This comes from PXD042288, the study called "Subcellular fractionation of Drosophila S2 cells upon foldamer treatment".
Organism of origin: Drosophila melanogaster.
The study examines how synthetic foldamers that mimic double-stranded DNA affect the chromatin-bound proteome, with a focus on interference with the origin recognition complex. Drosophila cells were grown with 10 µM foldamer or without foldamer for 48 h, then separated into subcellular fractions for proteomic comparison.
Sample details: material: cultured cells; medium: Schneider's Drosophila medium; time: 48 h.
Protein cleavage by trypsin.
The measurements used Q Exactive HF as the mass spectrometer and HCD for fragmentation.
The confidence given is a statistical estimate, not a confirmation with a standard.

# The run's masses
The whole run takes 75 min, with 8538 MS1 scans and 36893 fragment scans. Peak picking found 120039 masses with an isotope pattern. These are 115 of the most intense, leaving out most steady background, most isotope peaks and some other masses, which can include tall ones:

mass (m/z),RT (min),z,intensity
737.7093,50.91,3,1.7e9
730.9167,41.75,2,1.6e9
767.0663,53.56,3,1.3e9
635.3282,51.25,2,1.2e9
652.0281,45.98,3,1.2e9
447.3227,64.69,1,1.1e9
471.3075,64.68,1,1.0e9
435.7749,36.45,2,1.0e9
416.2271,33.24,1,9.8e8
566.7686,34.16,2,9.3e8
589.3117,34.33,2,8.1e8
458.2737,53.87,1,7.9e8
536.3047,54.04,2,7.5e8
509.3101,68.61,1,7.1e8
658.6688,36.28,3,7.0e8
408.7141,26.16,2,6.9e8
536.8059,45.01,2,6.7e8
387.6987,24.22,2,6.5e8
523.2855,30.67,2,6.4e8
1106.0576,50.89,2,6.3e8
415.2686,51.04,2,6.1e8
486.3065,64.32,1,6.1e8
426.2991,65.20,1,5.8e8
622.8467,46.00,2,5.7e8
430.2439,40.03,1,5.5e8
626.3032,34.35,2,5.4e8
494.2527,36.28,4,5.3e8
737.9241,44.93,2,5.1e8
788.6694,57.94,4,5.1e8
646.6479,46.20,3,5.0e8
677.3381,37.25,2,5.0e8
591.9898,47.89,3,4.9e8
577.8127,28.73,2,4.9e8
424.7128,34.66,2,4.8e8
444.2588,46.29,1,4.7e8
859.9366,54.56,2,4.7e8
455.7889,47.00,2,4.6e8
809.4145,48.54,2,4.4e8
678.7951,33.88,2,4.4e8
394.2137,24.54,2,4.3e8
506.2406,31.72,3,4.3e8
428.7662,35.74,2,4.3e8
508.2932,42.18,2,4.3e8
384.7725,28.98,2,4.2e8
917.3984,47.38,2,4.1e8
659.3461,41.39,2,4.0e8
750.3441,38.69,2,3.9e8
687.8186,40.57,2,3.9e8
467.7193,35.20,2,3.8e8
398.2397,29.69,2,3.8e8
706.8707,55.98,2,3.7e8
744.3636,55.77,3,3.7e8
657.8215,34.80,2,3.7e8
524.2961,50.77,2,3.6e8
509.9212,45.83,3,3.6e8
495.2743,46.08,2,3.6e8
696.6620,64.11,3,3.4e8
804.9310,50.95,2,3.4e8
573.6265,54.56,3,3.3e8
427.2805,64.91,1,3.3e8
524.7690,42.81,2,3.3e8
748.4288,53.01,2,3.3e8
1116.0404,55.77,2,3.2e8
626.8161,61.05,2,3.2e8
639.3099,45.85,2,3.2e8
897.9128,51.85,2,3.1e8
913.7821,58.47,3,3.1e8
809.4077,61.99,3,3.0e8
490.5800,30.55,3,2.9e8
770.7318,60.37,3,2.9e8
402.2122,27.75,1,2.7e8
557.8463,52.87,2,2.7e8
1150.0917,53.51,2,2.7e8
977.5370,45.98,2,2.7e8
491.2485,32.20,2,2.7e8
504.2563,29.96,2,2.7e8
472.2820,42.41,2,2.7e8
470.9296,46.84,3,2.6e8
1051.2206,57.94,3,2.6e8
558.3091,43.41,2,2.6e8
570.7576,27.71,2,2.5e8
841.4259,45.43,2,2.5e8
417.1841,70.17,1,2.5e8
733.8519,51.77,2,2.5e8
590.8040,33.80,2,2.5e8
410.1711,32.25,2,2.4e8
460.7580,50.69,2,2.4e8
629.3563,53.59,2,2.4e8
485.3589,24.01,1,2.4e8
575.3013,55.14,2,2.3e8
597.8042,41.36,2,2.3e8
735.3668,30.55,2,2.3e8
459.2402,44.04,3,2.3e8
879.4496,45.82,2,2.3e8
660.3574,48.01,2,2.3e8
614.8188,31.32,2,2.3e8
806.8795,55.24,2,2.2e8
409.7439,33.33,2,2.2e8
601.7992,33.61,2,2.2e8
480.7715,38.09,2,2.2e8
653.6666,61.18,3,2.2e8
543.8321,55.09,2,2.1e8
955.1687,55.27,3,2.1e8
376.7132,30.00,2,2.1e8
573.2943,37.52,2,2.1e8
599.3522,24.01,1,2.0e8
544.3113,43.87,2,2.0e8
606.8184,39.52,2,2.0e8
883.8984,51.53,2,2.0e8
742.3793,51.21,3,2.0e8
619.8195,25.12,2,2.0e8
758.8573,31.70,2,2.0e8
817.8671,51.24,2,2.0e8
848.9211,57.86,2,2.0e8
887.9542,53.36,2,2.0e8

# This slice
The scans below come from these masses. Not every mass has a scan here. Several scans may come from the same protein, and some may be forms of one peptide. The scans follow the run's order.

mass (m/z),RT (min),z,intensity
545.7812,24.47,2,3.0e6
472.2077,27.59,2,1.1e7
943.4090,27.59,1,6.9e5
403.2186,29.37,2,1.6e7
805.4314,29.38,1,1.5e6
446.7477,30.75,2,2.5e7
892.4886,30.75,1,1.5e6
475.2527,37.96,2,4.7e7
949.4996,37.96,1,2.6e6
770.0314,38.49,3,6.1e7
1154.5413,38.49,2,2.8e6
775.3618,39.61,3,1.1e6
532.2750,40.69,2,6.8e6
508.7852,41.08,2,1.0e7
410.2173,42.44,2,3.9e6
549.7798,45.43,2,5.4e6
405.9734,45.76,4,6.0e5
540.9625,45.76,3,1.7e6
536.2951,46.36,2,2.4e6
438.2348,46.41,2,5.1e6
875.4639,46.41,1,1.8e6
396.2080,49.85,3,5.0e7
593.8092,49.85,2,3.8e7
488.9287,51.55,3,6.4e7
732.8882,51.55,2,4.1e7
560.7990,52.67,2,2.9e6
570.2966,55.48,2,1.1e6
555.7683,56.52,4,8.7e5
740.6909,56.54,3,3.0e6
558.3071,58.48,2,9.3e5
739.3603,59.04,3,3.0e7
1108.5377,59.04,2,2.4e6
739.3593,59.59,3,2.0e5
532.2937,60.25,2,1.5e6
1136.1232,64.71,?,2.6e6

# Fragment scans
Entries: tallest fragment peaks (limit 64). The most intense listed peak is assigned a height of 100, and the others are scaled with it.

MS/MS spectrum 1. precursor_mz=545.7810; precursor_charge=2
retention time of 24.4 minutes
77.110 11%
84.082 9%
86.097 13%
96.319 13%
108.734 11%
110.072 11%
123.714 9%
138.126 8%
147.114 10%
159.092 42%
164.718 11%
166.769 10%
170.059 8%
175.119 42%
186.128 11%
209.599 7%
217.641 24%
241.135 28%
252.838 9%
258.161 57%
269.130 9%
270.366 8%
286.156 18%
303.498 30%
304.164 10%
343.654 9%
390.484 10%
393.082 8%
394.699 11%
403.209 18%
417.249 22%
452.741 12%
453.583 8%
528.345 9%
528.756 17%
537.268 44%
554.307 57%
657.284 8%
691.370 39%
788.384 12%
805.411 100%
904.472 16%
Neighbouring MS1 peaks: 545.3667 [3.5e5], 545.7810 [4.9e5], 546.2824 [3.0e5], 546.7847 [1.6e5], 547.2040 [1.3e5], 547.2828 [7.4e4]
First choice: WVNHHLER
Reliability: 99%
From: Fimbrin (Fim, O61604)
Annotation: 86.097 is immonium L/I, 110.072 is immonium H, 159.092 is immonium W, 175.119 is y1, 258.161 is a2, 269.130 is b4++, 286.156 is b2, 304.164 is y2, 394.699 is y6-NH3++, 403.209 is y6++, 417.249 is y3, 452.741 is y7++, 537.268 is parent-NH3++, 554.307 is y4, 657.284 is b5-NH3, 691.370 is y5, 788.384 is y6-NH3, 805.411 is y6, 904.472 is y7

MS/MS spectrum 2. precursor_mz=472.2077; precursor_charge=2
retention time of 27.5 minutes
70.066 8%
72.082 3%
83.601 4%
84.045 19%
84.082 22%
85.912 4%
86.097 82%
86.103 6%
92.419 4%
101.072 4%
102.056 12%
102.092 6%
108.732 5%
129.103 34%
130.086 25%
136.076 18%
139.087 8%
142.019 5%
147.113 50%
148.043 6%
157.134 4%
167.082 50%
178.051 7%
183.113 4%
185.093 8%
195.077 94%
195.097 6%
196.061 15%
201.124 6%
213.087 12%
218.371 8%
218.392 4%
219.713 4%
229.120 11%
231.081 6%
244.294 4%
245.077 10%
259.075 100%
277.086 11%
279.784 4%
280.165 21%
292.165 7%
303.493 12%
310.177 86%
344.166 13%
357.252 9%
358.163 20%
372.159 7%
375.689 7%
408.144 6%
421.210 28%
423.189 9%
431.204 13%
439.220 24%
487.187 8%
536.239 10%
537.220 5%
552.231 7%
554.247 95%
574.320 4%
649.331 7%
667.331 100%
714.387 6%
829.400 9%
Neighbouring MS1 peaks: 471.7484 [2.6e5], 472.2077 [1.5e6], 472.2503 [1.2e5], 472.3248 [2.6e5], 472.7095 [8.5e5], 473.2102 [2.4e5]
First choice: EM(+15.99)IDEYK
Reliability: 99%
From: Fimbrin (Fim, O61604)
Annotation: 84.045 is immonium E-H2O, 84.082 is immonium K-NH3, 86.097 is immonium L/I, 102.056 is a1, 129.103 is y1-H2O, 130.086 is y1-NH3, 136.076 is immonium Y, 147.113 is y1, 201.124 is internal-ID-CO, 213.087 is b2-CH4SO, 229.120 is internal-ID, 245.077 is internal-DE, 259.075 is b2-H2O, 277.086 is b2, 292.165 is y2-H2O, 310.177 is y2, 358.163 is internal-IDE, 372.159 is b3-H2O, 408.144 is internal-DEY, 421.210 is y3-H2O, 439.220 is y3, 487.187 is b4-H2O, 536.239 is y4-H2O, 537.220 is y4-NH3, 554.247 is y4, 667.331 is y5

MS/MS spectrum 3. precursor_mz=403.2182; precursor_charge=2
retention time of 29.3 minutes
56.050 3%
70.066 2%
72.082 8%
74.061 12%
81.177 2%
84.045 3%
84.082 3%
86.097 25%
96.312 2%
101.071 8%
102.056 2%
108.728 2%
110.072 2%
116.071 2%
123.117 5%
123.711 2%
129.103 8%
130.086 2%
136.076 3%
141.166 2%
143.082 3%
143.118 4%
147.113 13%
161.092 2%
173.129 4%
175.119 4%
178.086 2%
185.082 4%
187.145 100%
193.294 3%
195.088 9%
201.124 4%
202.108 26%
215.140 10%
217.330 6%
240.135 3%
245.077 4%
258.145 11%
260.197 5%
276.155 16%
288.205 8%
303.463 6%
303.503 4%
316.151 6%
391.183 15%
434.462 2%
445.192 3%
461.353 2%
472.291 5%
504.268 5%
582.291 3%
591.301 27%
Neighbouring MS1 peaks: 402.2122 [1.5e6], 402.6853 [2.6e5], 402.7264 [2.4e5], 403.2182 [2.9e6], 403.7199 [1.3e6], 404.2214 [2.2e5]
First choice: TLSIDEK
Reliability: 99%
From: Fimbrin (Fim, O61604)
Annotation: 74.061 is a1, 84.045 is immonium E-H2O, 84.082 is immonium K-NH3, 86.097 is immonium L/I, 102.056 is immonium E, 129.103 is y1-H2O, 130.086 is y1-NH3, 147.113 is y1, 173.129 is internal-LS-CO, 187.145 is a2, 201.124 is internal-LS, 215.140 is b2, 245.077 is internal-DE, 258.145 is y2-H2O, 276.155 is y2, 316.151 is internal-SID, 391.183 is y3, 445.192 is internal-SIDE, 504.268 is y4, 591.301 is y5

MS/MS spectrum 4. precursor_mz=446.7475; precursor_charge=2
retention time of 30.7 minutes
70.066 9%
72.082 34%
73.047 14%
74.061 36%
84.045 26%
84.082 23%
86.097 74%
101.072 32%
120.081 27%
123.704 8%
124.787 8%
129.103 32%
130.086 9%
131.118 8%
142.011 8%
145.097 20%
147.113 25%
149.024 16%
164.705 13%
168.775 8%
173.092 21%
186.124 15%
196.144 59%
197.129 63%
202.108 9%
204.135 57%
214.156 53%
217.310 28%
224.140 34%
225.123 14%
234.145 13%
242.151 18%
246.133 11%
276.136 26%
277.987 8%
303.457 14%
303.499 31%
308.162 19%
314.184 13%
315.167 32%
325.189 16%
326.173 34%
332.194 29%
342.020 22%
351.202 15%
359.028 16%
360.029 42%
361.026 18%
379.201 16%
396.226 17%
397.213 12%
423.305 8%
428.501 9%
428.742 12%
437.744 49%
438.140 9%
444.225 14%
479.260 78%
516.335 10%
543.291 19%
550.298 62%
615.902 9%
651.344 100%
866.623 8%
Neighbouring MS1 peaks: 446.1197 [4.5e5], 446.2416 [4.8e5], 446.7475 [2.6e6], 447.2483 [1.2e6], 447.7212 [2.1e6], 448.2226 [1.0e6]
First choice: QLTAFQGK
Reliability: 99%
From: Fimbrin (Fim, O61604)
Annotation: 74.061 is immonium T, 84.045 is immonium Q-NH3, 84.082 is immonium K-NH3, 86.097 is immonium L/I, 101.072 is a1, 120.081 is immonium F, 129.103 is y1-H2O, 130.086 is y1-NH3, 145.097 is internal-TA-CO, 147.113 is y1, 173.092 is internal-TA, 186.124 is y2-H2O, 204.135 is y2, 214.156 is a2, 224.140 is b2-H2O, 225.123 is b2-NH3, 242.151 is b2, 276.136 is internal-FQ, 314.184 is y3-H2O, 315.167 is y3-NH3, 325.189 is b3-H2O, 326.173 is y6++, 332.194 is y3, 396.226 is b4-H2O, 397.213 is b4-NH3, 437.744 is parent-H2O++, 479.260 is y4, 543.291 is b5-H2O, 550.298 is y5, 651.344 is y6

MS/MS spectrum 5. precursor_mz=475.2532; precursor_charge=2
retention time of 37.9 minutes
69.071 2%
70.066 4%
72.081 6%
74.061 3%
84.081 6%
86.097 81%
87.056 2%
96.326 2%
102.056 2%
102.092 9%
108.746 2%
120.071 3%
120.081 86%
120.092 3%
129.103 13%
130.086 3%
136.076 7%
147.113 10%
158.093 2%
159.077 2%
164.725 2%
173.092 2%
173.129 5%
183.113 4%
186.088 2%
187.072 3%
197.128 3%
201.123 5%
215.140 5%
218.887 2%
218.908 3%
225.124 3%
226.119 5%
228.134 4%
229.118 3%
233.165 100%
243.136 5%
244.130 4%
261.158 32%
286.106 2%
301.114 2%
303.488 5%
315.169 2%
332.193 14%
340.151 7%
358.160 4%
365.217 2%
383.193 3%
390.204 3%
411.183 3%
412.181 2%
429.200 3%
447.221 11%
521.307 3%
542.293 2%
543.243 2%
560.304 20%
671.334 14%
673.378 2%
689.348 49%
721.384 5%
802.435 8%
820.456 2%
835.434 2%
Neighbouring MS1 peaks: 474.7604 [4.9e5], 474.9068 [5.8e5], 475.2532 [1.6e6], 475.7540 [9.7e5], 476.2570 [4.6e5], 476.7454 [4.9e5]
First choice: FIELDANK
Reliability: 99%
From: Fimbrin (Fim, O61604)
Annotation: 84.081 is immonium K-NH3, 86.097 is immonium L/I, 87.056 is immonium N, 102.056 is immonium E, 120.081 is immonium F, 129.103 is y1-H2O, 130.086 is y1-NH3, 147.113 is y1, 158.093 is internal-AN-CO, 159.077 is internal-DA-CO, 186.088 is internal-AN, 187.072 is internal-DA, 201.123 is internal-LD-CO, 215.140 is internal-IE-CO, 225.124 is internal-IE-H2O, 229.118 is internal-LD, 233.165 is a2, 243.136 is internal-IE, 244.130 is y2-NH3, 261.158 is b2, 301.114 is internal-DAN, 315.169 is y3-NH3, 332.193 is y3, 340.151 is internal-ELD-H2O, 358.160 is internal-ELD, 390.204 is b3, 429.200 is internal-ELDA, 447.221 is y4, 542.293 is y5-H2O, 560.304 is y5, 671.334 is b6-H2O, 689.348 is b6, 802.435 is y7

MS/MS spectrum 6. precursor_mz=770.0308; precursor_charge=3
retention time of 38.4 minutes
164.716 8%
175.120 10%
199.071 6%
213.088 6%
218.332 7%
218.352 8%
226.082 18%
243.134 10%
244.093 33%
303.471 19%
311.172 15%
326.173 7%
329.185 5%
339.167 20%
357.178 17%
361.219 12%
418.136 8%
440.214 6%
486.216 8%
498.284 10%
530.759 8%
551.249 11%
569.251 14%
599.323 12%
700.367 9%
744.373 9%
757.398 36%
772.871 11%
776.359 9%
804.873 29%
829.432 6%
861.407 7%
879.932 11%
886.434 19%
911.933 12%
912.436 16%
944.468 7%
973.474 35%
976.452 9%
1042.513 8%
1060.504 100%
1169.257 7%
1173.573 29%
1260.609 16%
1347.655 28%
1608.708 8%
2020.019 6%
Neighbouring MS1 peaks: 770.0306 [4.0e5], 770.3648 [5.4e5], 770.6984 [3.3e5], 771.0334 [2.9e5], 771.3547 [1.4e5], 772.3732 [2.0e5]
First choice: ENLETLGGM(+15.99)SSISSEGTTHSVR
Reliability: 99%
From: Fimbrin (Fim, O61604)
Annotation: 175.120 is y1, 226.082 is b2-H2O, 243.134 is internal-LE, 244.093 is b2, 329.185 is a3, 339.167 is b3-H2O, 357.178 is b3, 361.219 is y3, 486.216 is b4, 498.284 is y4, 530.759 is y10++, 569.251 is b5-H2O, 599.323 is y5, 700.367 is y6, 757.398 is y7, 772.871 is y16-CH4SO++, 776.359 is y15++, 804.873 is y16++, 861.407 is y17++, 879.932 is y18-CH4SO++, 886.434 is y8, 911.933 is y18++, 912.436 is y18++ isotope, 973.474 is y9, 976.452 is y19++, 1060.504 is y10, 1173.573 is y11, 1260.609 is y12, 1347.655 is y13, 1608.708 is b16

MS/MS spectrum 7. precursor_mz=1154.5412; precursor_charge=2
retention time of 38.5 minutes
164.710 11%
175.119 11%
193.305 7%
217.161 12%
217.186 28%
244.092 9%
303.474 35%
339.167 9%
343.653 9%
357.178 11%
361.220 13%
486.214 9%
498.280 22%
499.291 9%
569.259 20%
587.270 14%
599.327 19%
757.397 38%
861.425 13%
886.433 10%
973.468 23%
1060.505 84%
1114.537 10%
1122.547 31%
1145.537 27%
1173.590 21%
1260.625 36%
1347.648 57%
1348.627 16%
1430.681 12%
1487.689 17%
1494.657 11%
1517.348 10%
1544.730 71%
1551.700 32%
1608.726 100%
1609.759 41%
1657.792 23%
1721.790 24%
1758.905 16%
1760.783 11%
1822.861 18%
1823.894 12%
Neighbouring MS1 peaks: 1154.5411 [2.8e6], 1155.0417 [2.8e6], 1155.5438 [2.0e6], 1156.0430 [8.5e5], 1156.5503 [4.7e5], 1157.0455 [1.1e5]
Same neutral mass as scan 6, in a different charge state and at about the same time. Shared peaks include that scan's y7, y8, y9, y10, y11, y12, y13 and y17++.
First choice: ENLETLGGM(+15.99)SSISSEGTTHSVR
Reliability: 99%
From: Fimbrin (Fim, O61604)
Annotation: 175.119 is y1, 244.092 is b2, 339.167 is b3-H2O, 357.178 is b3, 361.220 is y3, 486.214 is b4, 498.280 is y4, 569.259 is b5-H2O, 587.270 is b5, 599.327 is y5, 757.397 is y7, 861.425 is y17++, 886.433 is y8, 973.468 is y9, 1060.505 is y10, 1122.547 is parent-CH4SO++, 1145.537 is parent-H2O++, 1173.590 is y11, 1260.625 is y12, 1347.648 is y13, 1430.681 is y14-CH4SO, 1487.689 is b15-CH4SO, 1544.730 is y16-CH4SO, 1551.700 is b15, 1608.726 is b16, 1721.790 is y17, 1822.861 is y18

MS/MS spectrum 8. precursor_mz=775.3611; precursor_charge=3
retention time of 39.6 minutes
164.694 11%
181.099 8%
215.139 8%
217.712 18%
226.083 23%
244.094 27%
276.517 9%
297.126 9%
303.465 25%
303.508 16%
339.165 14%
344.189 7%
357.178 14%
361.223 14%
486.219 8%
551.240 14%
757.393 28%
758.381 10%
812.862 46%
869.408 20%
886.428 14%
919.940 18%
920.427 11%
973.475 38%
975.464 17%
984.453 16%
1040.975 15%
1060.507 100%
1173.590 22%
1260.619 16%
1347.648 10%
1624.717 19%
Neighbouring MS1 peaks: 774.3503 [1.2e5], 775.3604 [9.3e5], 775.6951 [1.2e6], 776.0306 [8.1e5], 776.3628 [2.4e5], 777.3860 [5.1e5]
Against scan 6, the neutral mass is about 15.99 Da heavier. Recurring here: scan 6's y3, y7, y8, y9, y10, y11, y12 and y13. Moved by the same mass, divided by the ion's charge: that scan's b16 to 1624.717, y16++ to 812.862, y17++ to 869.408, y18++ to 919.940, y19++ to 984.453.
First choice: ENLETLGGM(+31.99)SSISSEGTTHSVR
Reliability: 85%
From: Fimbrin (Fim, O61604)
Annotation: 215.139 is internal-TL, 226.083 is b2-H2O, 244.094 is b2, 339.165 is b3-H2O, 344.189 is y3-NH3, 357.178 is b3, 361.223 is y3, 486.219 is b4, 757.393 is y7, 812.862 is y16++, 869.408 is y17++, 886.428 is y8, 919.940 is y18++, 973.475 is y9, 975.464 is y19-H2O++, 984.453 is y19++, 1040.975 is y20++, 1060.507 is y10, 1173.590 is y11, 1260.619 is y12, 1347.648 is y13, 1624.717 is b16

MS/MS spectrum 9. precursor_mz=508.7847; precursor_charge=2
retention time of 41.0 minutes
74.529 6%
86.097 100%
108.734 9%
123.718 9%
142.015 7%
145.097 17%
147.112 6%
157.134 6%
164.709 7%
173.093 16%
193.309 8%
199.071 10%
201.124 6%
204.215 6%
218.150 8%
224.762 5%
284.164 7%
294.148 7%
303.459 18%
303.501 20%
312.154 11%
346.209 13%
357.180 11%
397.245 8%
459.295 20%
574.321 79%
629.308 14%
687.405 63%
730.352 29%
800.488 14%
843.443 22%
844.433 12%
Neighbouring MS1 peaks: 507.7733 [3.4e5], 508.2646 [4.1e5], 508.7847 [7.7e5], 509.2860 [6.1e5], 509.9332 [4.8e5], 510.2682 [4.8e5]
First choice: ESIIDIQAK
Reliability: 90%
Annotation: 86.097 is immonium L/I, 147.112 is y1, 199.071 is b2-H2O, 201.124 is y2-NH3, 218.150 is y2, 312.154 is b3-H2O, 346.209 is y3, 357.180 is internal-DIQ, 459.295 is y4, 574.321 is y5, 687.405 is y6, 800.488 is y7

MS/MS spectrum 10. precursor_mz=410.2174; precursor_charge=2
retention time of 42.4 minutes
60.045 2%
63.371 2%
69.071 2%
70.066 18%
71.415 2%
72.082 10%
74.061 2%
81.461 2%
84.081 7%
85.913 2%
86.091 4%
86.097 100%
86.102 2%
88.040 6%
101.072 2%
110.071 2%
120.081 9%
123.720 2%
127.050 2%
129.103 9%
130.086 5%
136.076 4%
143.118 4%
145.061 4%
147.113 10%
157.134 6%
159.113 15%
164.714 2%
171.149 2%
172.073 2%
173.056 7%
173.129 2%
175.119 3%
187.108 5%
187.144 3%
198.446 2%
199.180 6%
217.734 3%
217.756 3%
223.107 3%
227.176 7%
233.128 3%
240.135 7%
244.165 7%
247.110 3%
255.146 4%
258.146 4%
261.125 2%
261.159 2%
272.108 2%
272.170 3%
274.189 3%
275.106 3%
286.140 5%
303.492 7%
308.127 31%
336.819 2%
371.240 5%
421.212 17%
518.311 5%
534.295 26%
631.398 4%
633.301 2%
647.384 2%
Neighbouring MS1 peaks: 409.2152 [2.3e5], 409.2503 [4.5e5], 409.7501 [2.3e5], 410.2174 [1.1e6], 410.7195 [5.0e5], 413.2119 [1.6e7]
First choice: DGILLC[+58.0055]K
Reliability: 90%
From: Fimbrin (Fim, O61604)
Annotation: 84.081 is immonium K-NH3, 86.097 is immonium L/I, 88.040 is a1, 129.103 is y1-H2O, 130.086 is y1-NH3, 145.061 is a2, 147.113 is y1, 173.056 is b2, 199.180 is internal-IL-CO, 227.176 is internal-IL, 247.110 is internal-LC[+58.0055]-CO, 258.146 is a3, 275.106 is internal-LC[+58.0055], 286.140 is b3, 308.127 is y2, 421.212 is y3, 534.295 is y4, 647.384 is y5

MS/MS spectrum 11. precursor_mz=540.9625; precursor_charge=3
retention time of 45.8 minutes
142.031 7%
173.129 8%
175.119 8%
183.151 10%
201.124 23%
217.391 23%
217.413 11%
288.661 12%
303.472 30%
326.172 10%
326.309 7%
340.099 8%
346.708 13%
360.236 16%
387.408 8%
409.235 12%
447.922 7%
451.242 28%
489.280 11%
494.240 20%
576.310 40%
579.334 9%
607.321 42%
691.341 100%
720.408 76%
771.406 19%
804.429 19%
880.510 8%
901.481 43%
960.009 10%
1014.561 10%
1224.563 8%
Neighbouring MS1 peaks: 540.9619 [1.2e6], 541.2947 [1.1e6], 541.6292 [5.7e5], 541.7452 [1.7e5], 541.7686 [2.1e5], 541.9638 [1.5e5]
First choice: DLQHLLPIDSEGKR
Reliability: 99%
From: Fimbrin (Fim, O61604)
Annotation: 175.119 is y1, 201.124 is a2, 288.661 is y5++, 326.172 is internal-PID, 360.236 is y3, 409.235 is b7++, 451.242 is y8++, 489.280 is y4, 494.240 is b4, 576.310 is y5, 607.321 is b5, 691.341 is y6, 720.408 is b6, 804.429 is y7, 901.481 is y8, 1014.561 is y9

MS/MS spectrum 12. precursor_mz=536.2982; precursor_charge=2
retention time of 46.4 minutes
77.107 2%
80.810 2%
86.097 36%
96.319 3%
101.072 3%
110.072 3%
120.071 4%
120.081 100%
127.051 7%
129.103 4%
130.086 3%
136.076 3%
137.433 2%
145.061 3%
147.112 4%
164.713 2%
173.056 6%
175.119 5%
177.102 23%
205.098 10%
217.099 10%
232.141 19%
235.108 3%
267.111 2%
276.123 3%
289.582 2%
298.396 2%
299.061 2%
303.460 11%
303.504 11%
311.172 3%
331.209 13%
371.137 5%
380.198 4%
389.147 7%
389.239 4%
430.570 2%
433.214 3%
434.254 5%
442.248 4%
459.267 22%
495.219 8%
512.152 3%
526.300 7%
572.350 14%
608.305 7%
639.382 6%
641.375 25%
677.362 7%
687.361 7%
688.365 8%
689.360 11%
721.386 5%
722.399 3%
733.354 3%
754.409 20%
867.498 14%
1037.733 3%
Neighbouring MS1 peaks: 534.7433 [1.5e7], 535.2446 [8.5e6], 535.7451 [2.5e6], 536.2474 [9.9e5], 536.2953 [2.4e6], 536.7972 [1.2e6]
First choice: GFIDLHELK
Reliability: 99%
From: Fimbrin (Fim, O61604)
Annotation: 86.097 is immonium L/I, 110.072 is immonium H, 120.081 is immonium F, 129.103 is y1-H2O, 130.086 is y1-NH3, 147.112 is y1, 177.102 is a2, 205.098 is b2, 267.111 is internal-HE, 389.239 is y3, 433.214 is b4, 434.254 is y7++, 495.219 is internal-DLHE, 526.300 is y4, 639.382 is y5, 754.409 is y6, 867.498 is y7

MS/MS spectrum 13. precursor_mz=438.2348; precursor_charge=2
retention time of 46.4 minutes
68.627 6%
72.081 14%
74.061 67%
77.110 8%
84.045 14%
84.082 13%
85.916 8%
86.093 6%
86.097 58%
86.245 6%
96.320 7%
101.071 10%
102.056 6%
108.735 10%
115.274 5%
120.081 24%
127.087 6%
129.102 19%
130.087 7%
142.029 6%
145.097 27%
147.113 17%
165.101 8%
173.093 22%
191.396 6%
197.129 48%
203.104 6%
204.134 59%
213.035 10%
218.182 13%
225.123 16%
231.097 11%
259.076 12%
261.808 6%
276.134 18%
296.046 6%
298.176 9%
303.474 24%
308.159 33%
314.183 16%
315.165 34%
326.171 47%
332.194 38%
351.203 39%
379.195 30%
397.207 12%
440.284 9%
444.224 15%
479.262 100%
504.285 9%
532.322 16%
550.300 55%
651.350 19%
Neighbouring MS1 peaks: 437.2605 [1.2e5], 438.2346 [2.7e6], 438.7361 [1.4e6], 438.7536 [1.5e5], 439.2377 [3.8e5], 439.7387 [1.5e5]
Compared with scan 4, this peptide measures about 17.03 Da lighter. The peaks in common include scan 4's y1, y2, y3, y4, y5 and y6. Moved by the same mass: that scan's b2 to 225.123.
First choice: (-17.03)-QLTAFQGK
Reliability: 99%
From: Fimbrin (Fim, O61604)
Annotation: 74.061 is immonium T, 84.045 is a1, 84.082 is immonium K-NH3, 86.097 is immonium L/I, 101.071 is immonium Q, 120.081 is immonium F, 129.102 is y1-H2O, 130.087 is y1-NH3, 145.097 is internal-TA-CO, 147.113 is y1, 173.093 is internal-TA, 197.129 is a2, 204.134 is y2, 225.123 is b2, 276.134 is internal-FQ, 298.176 is a3, 308.159 is b3-H2O, 314.183 is y3-H2O, 315.165 is y3-NH3, 326.171 is b3, 332.194 is y3, 379.195 is b4-H2O, 397.207 is b4, 479.262 is y4, 550.300 is y5, 651.350 is y6

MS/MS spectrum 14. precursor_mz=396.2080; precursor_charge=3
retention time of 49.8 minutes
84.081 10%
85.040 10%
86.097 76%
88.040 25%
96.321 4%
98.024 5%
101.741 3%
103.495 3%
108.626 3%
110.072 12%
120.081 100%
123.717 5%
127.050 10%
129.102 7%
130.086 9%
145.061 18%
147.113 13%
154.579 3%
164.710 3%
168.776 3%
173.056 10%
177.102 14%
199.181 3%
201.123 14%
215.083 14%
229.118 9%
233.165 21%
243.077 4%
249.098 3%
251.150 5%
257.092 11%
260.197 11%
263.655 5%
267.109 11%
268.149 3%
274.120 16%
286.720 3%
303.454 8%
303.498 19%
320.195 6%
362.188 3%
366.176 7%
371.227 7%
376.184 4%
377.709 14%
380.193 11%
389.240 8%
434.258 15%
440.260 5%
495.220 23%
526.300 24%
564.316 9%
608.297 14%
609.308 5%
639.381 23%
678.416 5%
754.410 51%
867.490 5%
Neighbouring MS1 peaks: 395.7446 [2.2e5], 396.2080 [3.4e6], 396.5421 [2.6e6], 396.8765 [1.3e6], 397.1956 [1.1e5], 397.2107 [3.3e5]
Compared with scan 12, this peptide measures about 115.02 Da heavier. The peaks in common include that scan's y1, y3, y4, y5, y6 and y7.
First choice: DGFIDLHELK
Reliability: 99%
From: Fimbrin (Fim, O61604)
Annotation: 84.081 is immonium K-NH3, 86.097 is immonium L/I, 88.040 is a1, 110.072 is immonium H, 120.081 is immonium F, 129.102 is y1-H2O, 130.086 is y1-NH3, 145.061 is a2, 147.113 is y1, 173.056 is b2, 201.123 is internal-ID-CO, 229.118 is internal-ID, 249.098 is internal-HE-H2O, 251.150 is internal-LH, 260.197 is y2, 263.655 is y4++, 267.109 is internal-HE, 320.195 is y5++, 366.176 is internal-DLH, 371.227 is y3-H2O, 377.709 is y6++, 380.193 is internal-LHE, 389.240 is y3, 495.220 is internal-DLHE, 526.300 is y4, 639.381 is y5, 754.410 is y6, 867.490 is y7

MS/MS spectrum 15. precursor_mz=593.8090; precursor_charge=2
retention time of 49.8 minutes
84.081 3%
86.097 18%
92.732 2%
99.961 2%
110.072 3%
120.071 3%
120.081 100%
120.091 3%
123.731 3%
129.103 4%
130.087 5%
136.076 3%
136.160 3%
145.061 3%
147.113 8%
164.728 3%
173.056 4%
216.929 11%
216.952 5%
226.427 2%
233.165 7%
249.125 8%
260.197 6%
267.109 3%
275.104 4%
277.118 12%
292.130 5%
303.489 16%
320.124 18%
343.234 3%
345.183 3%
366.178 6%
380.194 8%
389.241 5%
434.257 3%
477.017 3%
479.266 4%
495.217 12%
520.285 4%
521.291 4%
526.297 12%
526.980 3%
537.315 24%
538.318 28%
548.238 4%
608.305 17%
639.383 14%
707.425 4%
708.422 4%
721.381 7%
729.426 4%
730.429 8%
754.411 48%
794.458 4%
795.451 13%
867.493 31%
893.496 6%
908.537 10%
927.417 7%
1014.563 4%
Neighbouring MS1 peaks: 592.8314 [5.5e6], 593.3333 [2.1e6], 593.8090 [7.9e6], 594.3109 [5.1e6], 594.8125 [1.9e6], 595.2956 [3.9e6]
The same neutral mass as scan 14, at another charge and at about the same time. Recurring here: scan 14's b2, y1, y2, y3, y4, y5, y6 and y7.
First choice: DGFIDLHELK
Reliability: 99%
From: Fimbrin (Fim, O61604)
Annotation: 84.081 is immonium K-NH3, 86.097 is immonium L/I, 110.072 is immonium H, 120.081 is immonium F, 129.103 is y1-H2O, 130.087 is y1-NH3, 145.061 is a2, 147.113 is y1, 173.056 is b2, 260.197 is y2, 267.109 is internal-HE, 292.130 is a3, 320.124 is b3, 366.178 is internal-DLH, 380.194 is internal-LHE, 389.241 is y3, 479.266 is internal-IDLH, 495.217 is internal-DLHE, 526.297 is y4, 548.238 is b5, 639.383 is y5, 754.411 is y6, 867.493 is y7, 927.417 is b8, 1014.563 is y8

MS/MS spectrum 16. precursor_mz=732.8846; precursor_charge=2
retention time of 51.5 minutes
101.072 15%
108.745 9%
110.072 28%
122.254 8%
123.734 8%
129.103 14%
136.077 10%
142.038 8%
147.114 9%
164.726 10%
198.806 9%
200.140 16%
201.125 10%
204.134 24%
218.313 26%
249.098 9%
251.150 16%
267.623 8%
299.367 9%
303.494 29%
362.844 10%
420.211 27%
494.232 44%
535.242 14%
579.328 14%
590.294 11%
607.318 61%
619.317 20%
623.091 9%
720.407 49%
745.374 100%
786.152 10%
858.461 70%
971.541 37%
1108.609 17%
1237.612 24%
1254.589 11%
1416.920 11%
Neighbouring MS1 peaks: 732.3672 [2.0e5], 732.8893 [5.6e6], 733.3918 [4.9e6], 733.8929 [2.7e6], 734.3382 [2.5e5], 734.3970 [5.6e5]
Relative to scan 11, the neutral mass is about 156.11 Da lighter. Recurring here: that scan's b4, b5 and b6. Moved by the same mass: that scan's y6 to 535.242 (y5 here), y8 to 745.374 (y7 here), y9 to 858.461 (y8 here).
First choice: DLQHLLPIDSEGK
Reliability: 90%
From: Fimbrin (Fim, O61604)
Annotation: 101.072 is immonium Q, 110.072 is immonium H, 129.103 is y1-H2O, 147.114 is y1, 201.125 is a2, 204.134 is y2, 251.150 is internal-HL, 420.211 is y4, 494.232 is b4, 535.242 is y5, 579.328 is a5, 590.294 is b5-NH3, 607.318 is b5, 720.407 is b6, 745.374 is y7, 858.461 is y8, 971.541 is y9, 1108.609 is y10

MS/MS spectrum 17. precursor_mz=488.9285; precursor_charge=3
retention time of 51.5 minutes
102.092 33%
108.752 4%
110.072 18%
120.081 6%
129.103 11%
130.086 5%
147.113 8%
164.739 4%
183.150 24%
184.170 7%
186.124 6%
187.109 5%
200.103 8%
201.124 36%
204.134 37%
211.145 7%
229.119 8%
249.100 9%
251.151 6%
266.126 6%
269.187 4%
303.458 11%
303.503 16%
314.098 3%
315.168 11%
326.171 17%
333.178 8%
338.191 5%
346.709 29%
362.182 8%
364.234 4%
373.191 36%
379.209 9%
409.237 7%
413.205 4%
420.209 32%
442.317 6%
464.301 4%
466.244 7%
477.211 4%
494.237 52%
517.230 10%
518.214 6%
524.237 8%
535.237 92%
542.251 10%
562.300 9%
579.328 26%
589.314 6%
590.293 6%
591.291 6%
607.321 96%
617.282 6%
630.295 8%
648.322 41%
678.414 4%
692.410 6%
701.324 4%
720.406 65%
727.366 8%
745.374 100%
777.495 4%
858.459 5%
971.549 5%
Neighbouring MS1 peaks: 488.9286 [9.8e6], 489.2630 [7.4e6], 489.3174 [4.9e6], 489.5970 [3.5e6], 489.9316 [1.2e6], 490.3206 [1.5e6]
The same neutral mass as scan 16, in a different charge state and at about the same time. The peaks in common include that scan's b6, y1, y2, y4, y5, y7, y8 and y9.
First choice: DLQHLLPIDSEGK
Reliability: 99%
From: Fimbrin (Fim, O61604)
Annotation: 110.072 is immonium H, 129.103 is y1-H2O, 130.086 is y1-NH3, 147.113 is y1, 183.150 is internal-LP-CO, 186.124 is y2-H2O, 187.109 is y2-NH3, 201.124 is a2, 204.134 is y2, 211.145 is internal-LP, 229.119 is b2, 251.151 is internal-HL, 266.126 is internal-QH, 315.168 is y3-H2O, 326.171 is internal-PID, 333.178 is y3, 364.234 is internal-HLL, 373.191 is y7++, 379.209 is internal-LQH, 409.237 is b7++, 413.205 is internal-PIDS, 420.209 is y4, 466.244 is a4, 477.211 is b4-NH3, 494.237 is b4, 517.230 is y5-H2O, 518.214 is y5-NH3, 535.237 is y5, 542.251 is internal-PIDSE, 579.328 is a5, 589.314 is b5-H2O, 590.293 is b5-NH3, 607.321 is b5, 648.322 is y6, 692.410 is a6, 720.406 is b6, 727.366 is y7-H2O, 745.374 is y7, 858.459 is y8, 971.549 is y9

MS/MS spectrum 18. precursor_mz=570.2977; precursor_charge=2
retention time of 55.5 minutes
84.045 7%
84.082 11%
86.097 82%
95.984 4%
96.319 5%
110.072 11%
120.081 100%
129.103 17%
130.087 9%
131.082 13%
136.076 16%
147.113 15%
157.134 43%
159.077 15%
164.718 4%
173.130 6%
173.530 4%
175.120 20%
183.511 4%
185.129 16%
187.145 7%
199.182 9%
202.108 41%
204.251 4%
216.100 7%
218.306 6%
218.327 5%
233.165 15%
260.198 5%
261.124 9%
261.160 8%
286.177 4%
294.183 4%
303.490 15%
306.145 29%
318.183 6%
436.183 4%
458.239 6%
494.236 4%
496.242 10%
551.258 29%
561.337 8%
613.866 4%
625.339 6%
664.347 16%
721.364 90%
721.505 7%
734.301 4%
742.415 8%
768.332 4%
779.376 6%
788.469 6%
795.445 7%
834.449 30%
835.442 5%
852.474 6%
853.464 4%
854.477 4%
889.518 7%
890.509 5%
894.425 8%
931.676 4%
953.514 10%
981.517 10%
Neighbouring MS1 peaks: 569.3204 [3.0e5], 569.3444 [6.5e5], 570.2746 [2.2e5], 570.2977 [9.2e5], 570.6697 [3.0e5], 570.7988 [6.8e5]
First choice: SAFLGLGFGDR
Reliability: 99%
From: NECAP-like protein CG9132 (CG9132, Q9VXB0)
Annotation: 86.097 is immonium L/I, 120.081 is immonium F, 131.082 is a2, 159.077 is b2, 175.120 is y1, 233.165 is internal-FL-CO, 261.160 is internal-FL, 306.145 is b3, 318.183 is internal-FLG, 458.239 is b5-H2O, 494.236 is y4, 551.258 is y5, 664.347 is y6, 721.364 is y7, 834.449 is y8, 981.517 is y9

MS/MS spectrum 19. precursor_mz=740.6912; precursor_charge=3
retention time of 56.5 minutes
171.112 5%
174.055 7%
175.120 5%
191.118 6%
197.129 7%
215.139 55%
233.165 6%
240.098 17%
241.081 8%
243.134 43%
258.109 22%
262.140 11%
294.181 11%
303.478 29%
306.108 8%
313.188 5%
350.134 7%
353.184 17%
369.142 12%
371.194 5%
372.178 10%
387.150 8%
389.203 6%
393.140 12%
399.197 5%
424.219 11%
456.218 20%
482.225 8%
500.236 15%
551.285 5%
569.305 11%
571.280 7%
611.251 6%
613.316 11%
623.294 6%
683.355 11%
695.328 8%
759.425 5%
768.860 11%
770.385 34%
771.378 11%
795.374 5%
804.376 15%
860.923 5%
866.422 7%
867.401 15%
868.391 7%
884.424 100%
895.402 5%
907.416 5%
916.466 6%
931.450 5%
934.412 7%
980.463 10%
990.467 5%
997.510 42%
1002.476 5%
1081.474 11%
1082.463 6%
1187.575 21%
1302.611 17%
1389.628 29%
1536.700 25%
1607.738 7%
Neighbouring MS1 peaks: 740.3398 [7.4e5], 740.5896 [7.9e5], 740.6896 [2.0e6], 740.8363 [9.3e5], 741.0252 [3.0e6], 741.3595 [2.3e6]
First choice: LEEQLAFSDW(+3.99)INSNLGHDK
Reliability: 90%
From: Fimbrin (Fim, O61604)
Annotation: 171.112 is internal-LG, 215.139 is a2, 240.098 is internal-EQ-H2O, 243.134 is b2, 258.109 is internal-EQ, 262.140 is y2, 306.108 is internal-DW(+3.99), 313.188 is internal-QLA, 350.134 is internal-FSD, 353.184 is internal-EQL-H2O, 369.142 is internal-EEQ-H2O, 371.194 is internal-EQL, 372.178 is b3, 387.150 is internal-EEQ, 393.140 is internal-SDW(+3.99), 399.197 is y3, 456.218 is y4, 482.225 is b4-H2O, 500.236 is b4, 551.285 is y5-H2O, 569.305 is y5, 613.316 is b5, 683.355 is y6, 695.328 is y12++, 768.860 is y13++, 770.385 is y7, 795.374 is y14-H2O++, 804.376 is y14++, 860.923 is y15++, 866.422 is y8-H2O, 867.401 is y8-NH3, 884.424 is y8, 980.463 is y9-NH3, 997.510 is y9, 1187.575 is y10, 1302.611 is y11, 1389.628 is y12, 1536.700 is y13, 1607.738 is y14

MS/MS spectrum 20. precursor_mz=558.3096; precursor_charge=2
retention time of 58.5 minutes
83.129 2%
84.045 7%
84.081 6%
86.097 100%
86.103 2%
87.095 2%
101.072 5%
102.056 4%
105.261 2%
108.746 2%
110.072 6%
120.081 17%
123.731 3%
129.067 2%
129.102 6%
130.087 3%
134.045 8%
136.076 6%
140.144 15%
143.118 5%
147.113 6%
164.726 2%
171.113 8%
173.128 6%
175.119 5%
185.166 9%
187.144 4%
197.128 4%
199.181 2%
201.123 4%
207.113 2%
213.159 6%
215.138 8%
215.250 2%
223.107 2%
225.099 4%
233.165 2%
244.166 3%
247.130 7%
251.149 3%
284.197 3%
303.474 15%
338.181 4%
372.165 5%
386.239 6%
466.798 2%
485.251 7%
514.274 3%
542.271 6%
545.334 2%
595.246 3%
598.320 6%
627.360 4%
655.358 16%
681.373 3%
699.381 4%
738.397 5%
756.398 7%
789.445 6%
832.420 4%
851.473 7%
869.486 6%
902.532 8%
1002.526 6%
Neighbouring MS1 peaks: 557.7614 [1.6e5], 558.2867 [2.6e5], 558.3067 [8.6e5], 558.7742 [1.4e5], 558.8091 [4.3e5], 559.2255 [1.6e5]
First choice: IGLFSHITLD
Reliability: 98%
From: Fimbrin (Fim, O61604)
Annotation: 86.097 is immonium L/I, 110.072 is immonium H, 120.081 is immonium F, 134.045 is y1, 143.118 is a2, 171.113 is b2, 187.144 is internal-IT-CO, 197.128 is internal-IT-H2O, 215.138 is internal-IT, 225.099 is internal-SH, 247.130 is y2, 251.149 is internal-HI, 284.197 is b3, 338.181 is internal-SHI, 372.165 is internal-FSH, 485.251 is internal-LFSH, 598.320 is y5, 627.360 is a6, 655.358 is b6, 832.420 is y7, 851.473 is b8-H2O, 869.486 is b8, 1002.526 is y9

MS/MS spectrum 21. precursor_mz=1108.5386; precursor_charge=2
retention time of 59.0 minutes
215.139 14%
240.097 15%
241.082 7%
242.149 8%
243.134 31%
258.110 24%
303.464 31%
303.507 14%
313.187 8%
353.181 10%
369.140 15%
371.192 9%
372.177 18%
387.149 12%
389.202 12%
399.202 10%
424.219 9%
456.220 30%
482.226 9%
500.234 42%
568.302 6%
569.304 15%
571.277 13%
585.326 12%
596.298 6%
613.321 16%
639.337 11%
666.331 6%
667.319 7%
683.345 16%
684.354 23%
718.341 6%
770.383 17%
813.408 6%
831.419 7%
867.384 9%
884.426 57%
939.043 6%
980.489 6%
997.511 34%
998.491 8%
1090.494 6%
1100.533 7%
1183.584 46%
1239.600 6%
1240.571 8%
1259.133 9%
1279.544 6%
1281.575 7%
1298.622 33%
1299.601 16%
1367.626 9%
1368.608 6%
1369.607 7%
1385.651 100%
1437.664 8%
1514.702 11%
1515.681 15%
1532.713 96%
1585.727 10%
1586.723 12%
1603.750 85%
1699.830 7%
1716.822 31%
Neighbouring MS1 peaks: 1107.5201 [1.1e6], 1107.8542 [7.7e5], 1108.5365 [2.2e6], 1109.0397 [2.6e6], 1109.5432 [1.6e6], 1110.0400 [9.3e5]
Compared with scan 19, the neutral mass is about 3.99 Da lighter. The peaks in common include scan 19's b5, y3, y4, y5, y6, y7, y8 and y9. Shifted by that mass: that scan's y10 to 1183.584, y11 to 1298.622, y12 to 1385.651, y13 to 1532.713, y14 to 1603.750.
First choice: LEEQLAFSDWINSNLGHDK
Reliability: 99%
From: Fimbrin (Fim, O61604)
Annotation: 215.139 is a2, 240.097 is internal-EQ-H2O, 242.149 is internal-QL, 243.134 is b2, 258.110 is internal-EQ, 313.187 is internal-QLA, 353.181 is internal-EQL-H2O, 369.140 is internal-EEQ-H2O, 371.192 is internal-EQL, 372.177 is b3, 387.149 is internal-EEQ, 399.202 is y3, 456.220 is y4, 482.226 is b4-H2O, 500.234 is b4, 569.304 is y5, 585.326 is a5, 596.298 is b5-NH3, 613.321 is b5, 666.331 is y6-NH3, 667.319 is b6-NH3, 683.345 is y6, 684.354 is b6, 770.383 is y7, 813.408 is b7-H2O, 831.419 is b7, 867.384 is y8-NH3, 884.426 is y8, 980.489 is y9-NH3, 997.511 is y9, 1183.584 is y10, 1281.575 is y11-NH3, 1298.622 is y11, 1367.626 is y12-H2O, 1368.608 is y12-NH3, 1369.607 is y12-NH3 isotope, 1385.651 is y12, 1514.702 is y13-H2O, 1515.681 is y13-NH3, 1532.713 is y13, 1585.727 is y14-H2O, 1586.723 is y14-NH3, 1603.750 is y14, 1699.830 is y15-NH3, 1716.822 is y15

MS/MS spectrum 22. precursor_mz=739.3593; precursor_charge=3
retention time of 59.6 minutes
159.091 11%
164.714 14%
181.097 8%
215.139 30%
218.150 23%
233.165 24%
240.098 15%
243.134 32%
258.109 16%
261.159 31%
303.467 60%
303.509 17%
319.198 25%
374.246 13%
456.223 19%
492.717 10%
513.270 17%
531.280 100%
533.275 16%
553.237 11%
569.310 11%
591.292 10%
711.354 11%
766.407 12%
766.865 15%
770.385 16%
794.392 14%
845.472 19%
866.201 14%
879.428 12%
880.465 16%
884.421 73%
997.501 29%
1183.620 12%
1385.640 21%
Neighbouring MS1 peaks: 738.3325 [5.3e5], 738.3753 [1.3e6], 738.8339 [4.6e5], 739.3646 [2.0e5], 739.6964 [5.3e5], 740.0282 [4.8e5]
The same neutral mass as scan 21, in a different charge state. Shared peaks include scan 21's b2, y4, y5, y7, y8, y9 and y12.
First choice: LEEQLAFSDWINSNLGHDK
Reliability: 90%
From: Fimbrin (Fim, O61604)
Annotation: 159.091 is immonium W, 215.139 is a2, 243.134 is b2, 456.223 is y4, 569.310 is y5, 766.865 is y13++, 770.385 is y7, 884.421 is y8, 997.501 is y9, 1385.640 is y12

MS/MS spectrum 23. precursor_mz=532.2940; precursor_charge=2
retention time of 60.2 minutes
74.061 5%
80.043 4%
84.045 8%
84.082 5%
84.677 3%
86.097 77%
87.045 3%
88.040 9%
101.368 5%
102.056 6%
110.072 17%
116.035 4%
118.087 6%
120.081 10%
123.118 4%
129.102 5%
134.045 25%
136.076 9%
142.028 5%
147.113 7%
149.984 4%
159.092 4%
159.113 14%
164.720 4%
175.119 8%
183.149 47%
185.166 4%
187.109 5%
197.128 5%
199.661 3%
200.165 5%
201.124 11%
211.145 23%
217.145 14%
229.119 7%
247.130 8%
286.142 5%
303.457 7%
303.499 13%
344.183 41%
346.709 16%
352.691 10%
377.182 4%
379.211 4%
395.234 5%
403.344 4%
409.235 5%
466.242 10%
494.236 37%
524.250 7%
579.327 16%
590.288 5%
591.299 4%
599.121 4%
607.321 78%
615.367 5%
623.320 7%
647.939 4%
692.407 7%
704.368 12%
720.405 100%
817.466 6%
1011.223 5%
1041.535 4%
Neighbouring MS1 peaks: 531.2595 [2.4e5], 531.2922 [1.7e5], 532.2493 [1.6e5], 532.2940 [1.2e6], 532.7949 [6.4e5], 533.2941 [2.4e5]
Against scan 16, this peptide measures about 401.18 Da lighter. Recurring here: that scan's b4, b5 and b6.
First choice: DLQHLLPID
Reliability: 99%
From: Fimbrin (Fim, O61604)
Annotation: 84.045 is immonium Q-NH3, 86.097 is immonium L/I, 88.040 is a1, 110.072 is immonium H, 116.035 is y1-H2O, 134.045 is y1, 183.149 is internal-LP-CO, 201.124 is a2, 211.145 is internal-LP, 229.119 is b2, 247.130 is y2, 344.183 is y3, 379.211 is internal-LQH, 409.235 is b7++, 466.242 is a4, 494.236 is b4, 579.327 is a5, 607.321 is b5, 692.407 is a6, 720.405 is b6, 817.466 is b7

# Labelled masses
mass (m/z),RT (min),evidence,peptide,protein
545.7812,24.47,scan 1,WVNHHLER,Fim
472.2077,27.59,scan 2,EM(+15.99)IDEYK,Fim
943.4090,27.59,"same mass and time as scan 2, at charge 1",EM(+15.99)IDEYK,Fim
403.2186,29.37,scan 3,TLSIDEK,Fim
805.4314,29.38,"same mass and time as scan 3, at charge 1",TLSIDEK,Fim
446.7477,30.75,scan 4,QLTAFQGK,Fim
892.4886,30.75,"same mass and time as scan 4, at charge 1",QLTAFQGK,Fim
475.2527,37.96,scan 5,FIELDANK,Fim
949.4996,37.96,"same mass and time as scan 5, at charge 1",FIELDANK,Fim
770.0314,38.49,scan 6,ENLETLGGM(+15.99)SSISSEGTTHSVR,Fim
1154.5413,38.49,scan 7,ENLETLGGM(+15.99)SSISSEGTTHSVR,Fim
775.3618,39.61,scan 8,ENLETLGGM(+31.99)SSISSEGTTHSVR,Fim
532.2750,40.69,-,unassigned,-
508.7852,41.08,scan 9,ESIIDIQAK,-
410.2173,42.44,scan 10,DGILLC[+58.0055]K,Fim
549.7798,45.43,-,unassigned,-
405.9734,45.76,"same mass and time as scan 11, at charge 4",DLQHLLPIDSEGKR,Fim
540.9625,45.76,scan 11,DLQHLLPIDSEGKR,Fim
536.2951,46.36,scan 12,GFIDLHELK,Fim
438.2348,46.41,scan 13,(-17.03)-QLTAFQGK,Fim
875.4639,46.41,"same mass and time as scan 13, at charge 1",(-17.03)-QLTAFQGK,Fim
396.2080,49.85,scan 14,DGFIDLHELK,Fim
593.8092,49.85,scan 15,DGFIDLHELK,Fim
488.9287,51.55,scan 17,DLQHLLPIDSEGK,Fim
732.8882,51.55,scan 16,DLQHLLPIDSEGK,Fim
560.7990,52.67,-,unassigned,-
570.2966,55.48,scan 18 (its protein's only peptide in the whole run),SAFLGLGFGDR,CG9132 (rests on one peptide)
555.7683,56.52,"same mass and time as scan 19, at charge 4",LEEQLAFSDW(+3.99)INSNLGHDK,Fim
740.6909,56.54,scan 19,LEEQLAFSDW(+3.99)INSNLGHDK,Fim
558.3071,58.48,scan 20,IGLFSHITLD,Fim
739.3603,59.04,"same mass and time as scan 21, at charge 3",LEEQLAFSDWINSNLGHDK,Fim
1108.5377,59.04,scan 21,LEEQLAFSDWINSNLGHDK,Fim
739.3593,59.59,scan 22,LEEQLAFSDWINSNLGHDK,Fim
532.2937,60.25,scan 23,DLQHLLPID,Fim
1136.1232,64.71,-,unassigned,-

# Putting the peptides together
- Scans 1, 2, 3, 4, 5, 6, 7, 8, 10, 11, 12, 13, 14, 15, 16, 17, 19, 20, 21, 22 and 23: 14 peptides of Fimbrin (Fim, O61604). These scans cover residues 10-16, 23-40, 57-63, 66-73, 103-157, 164-170, 239-248 and 278-285 of its 640 residues.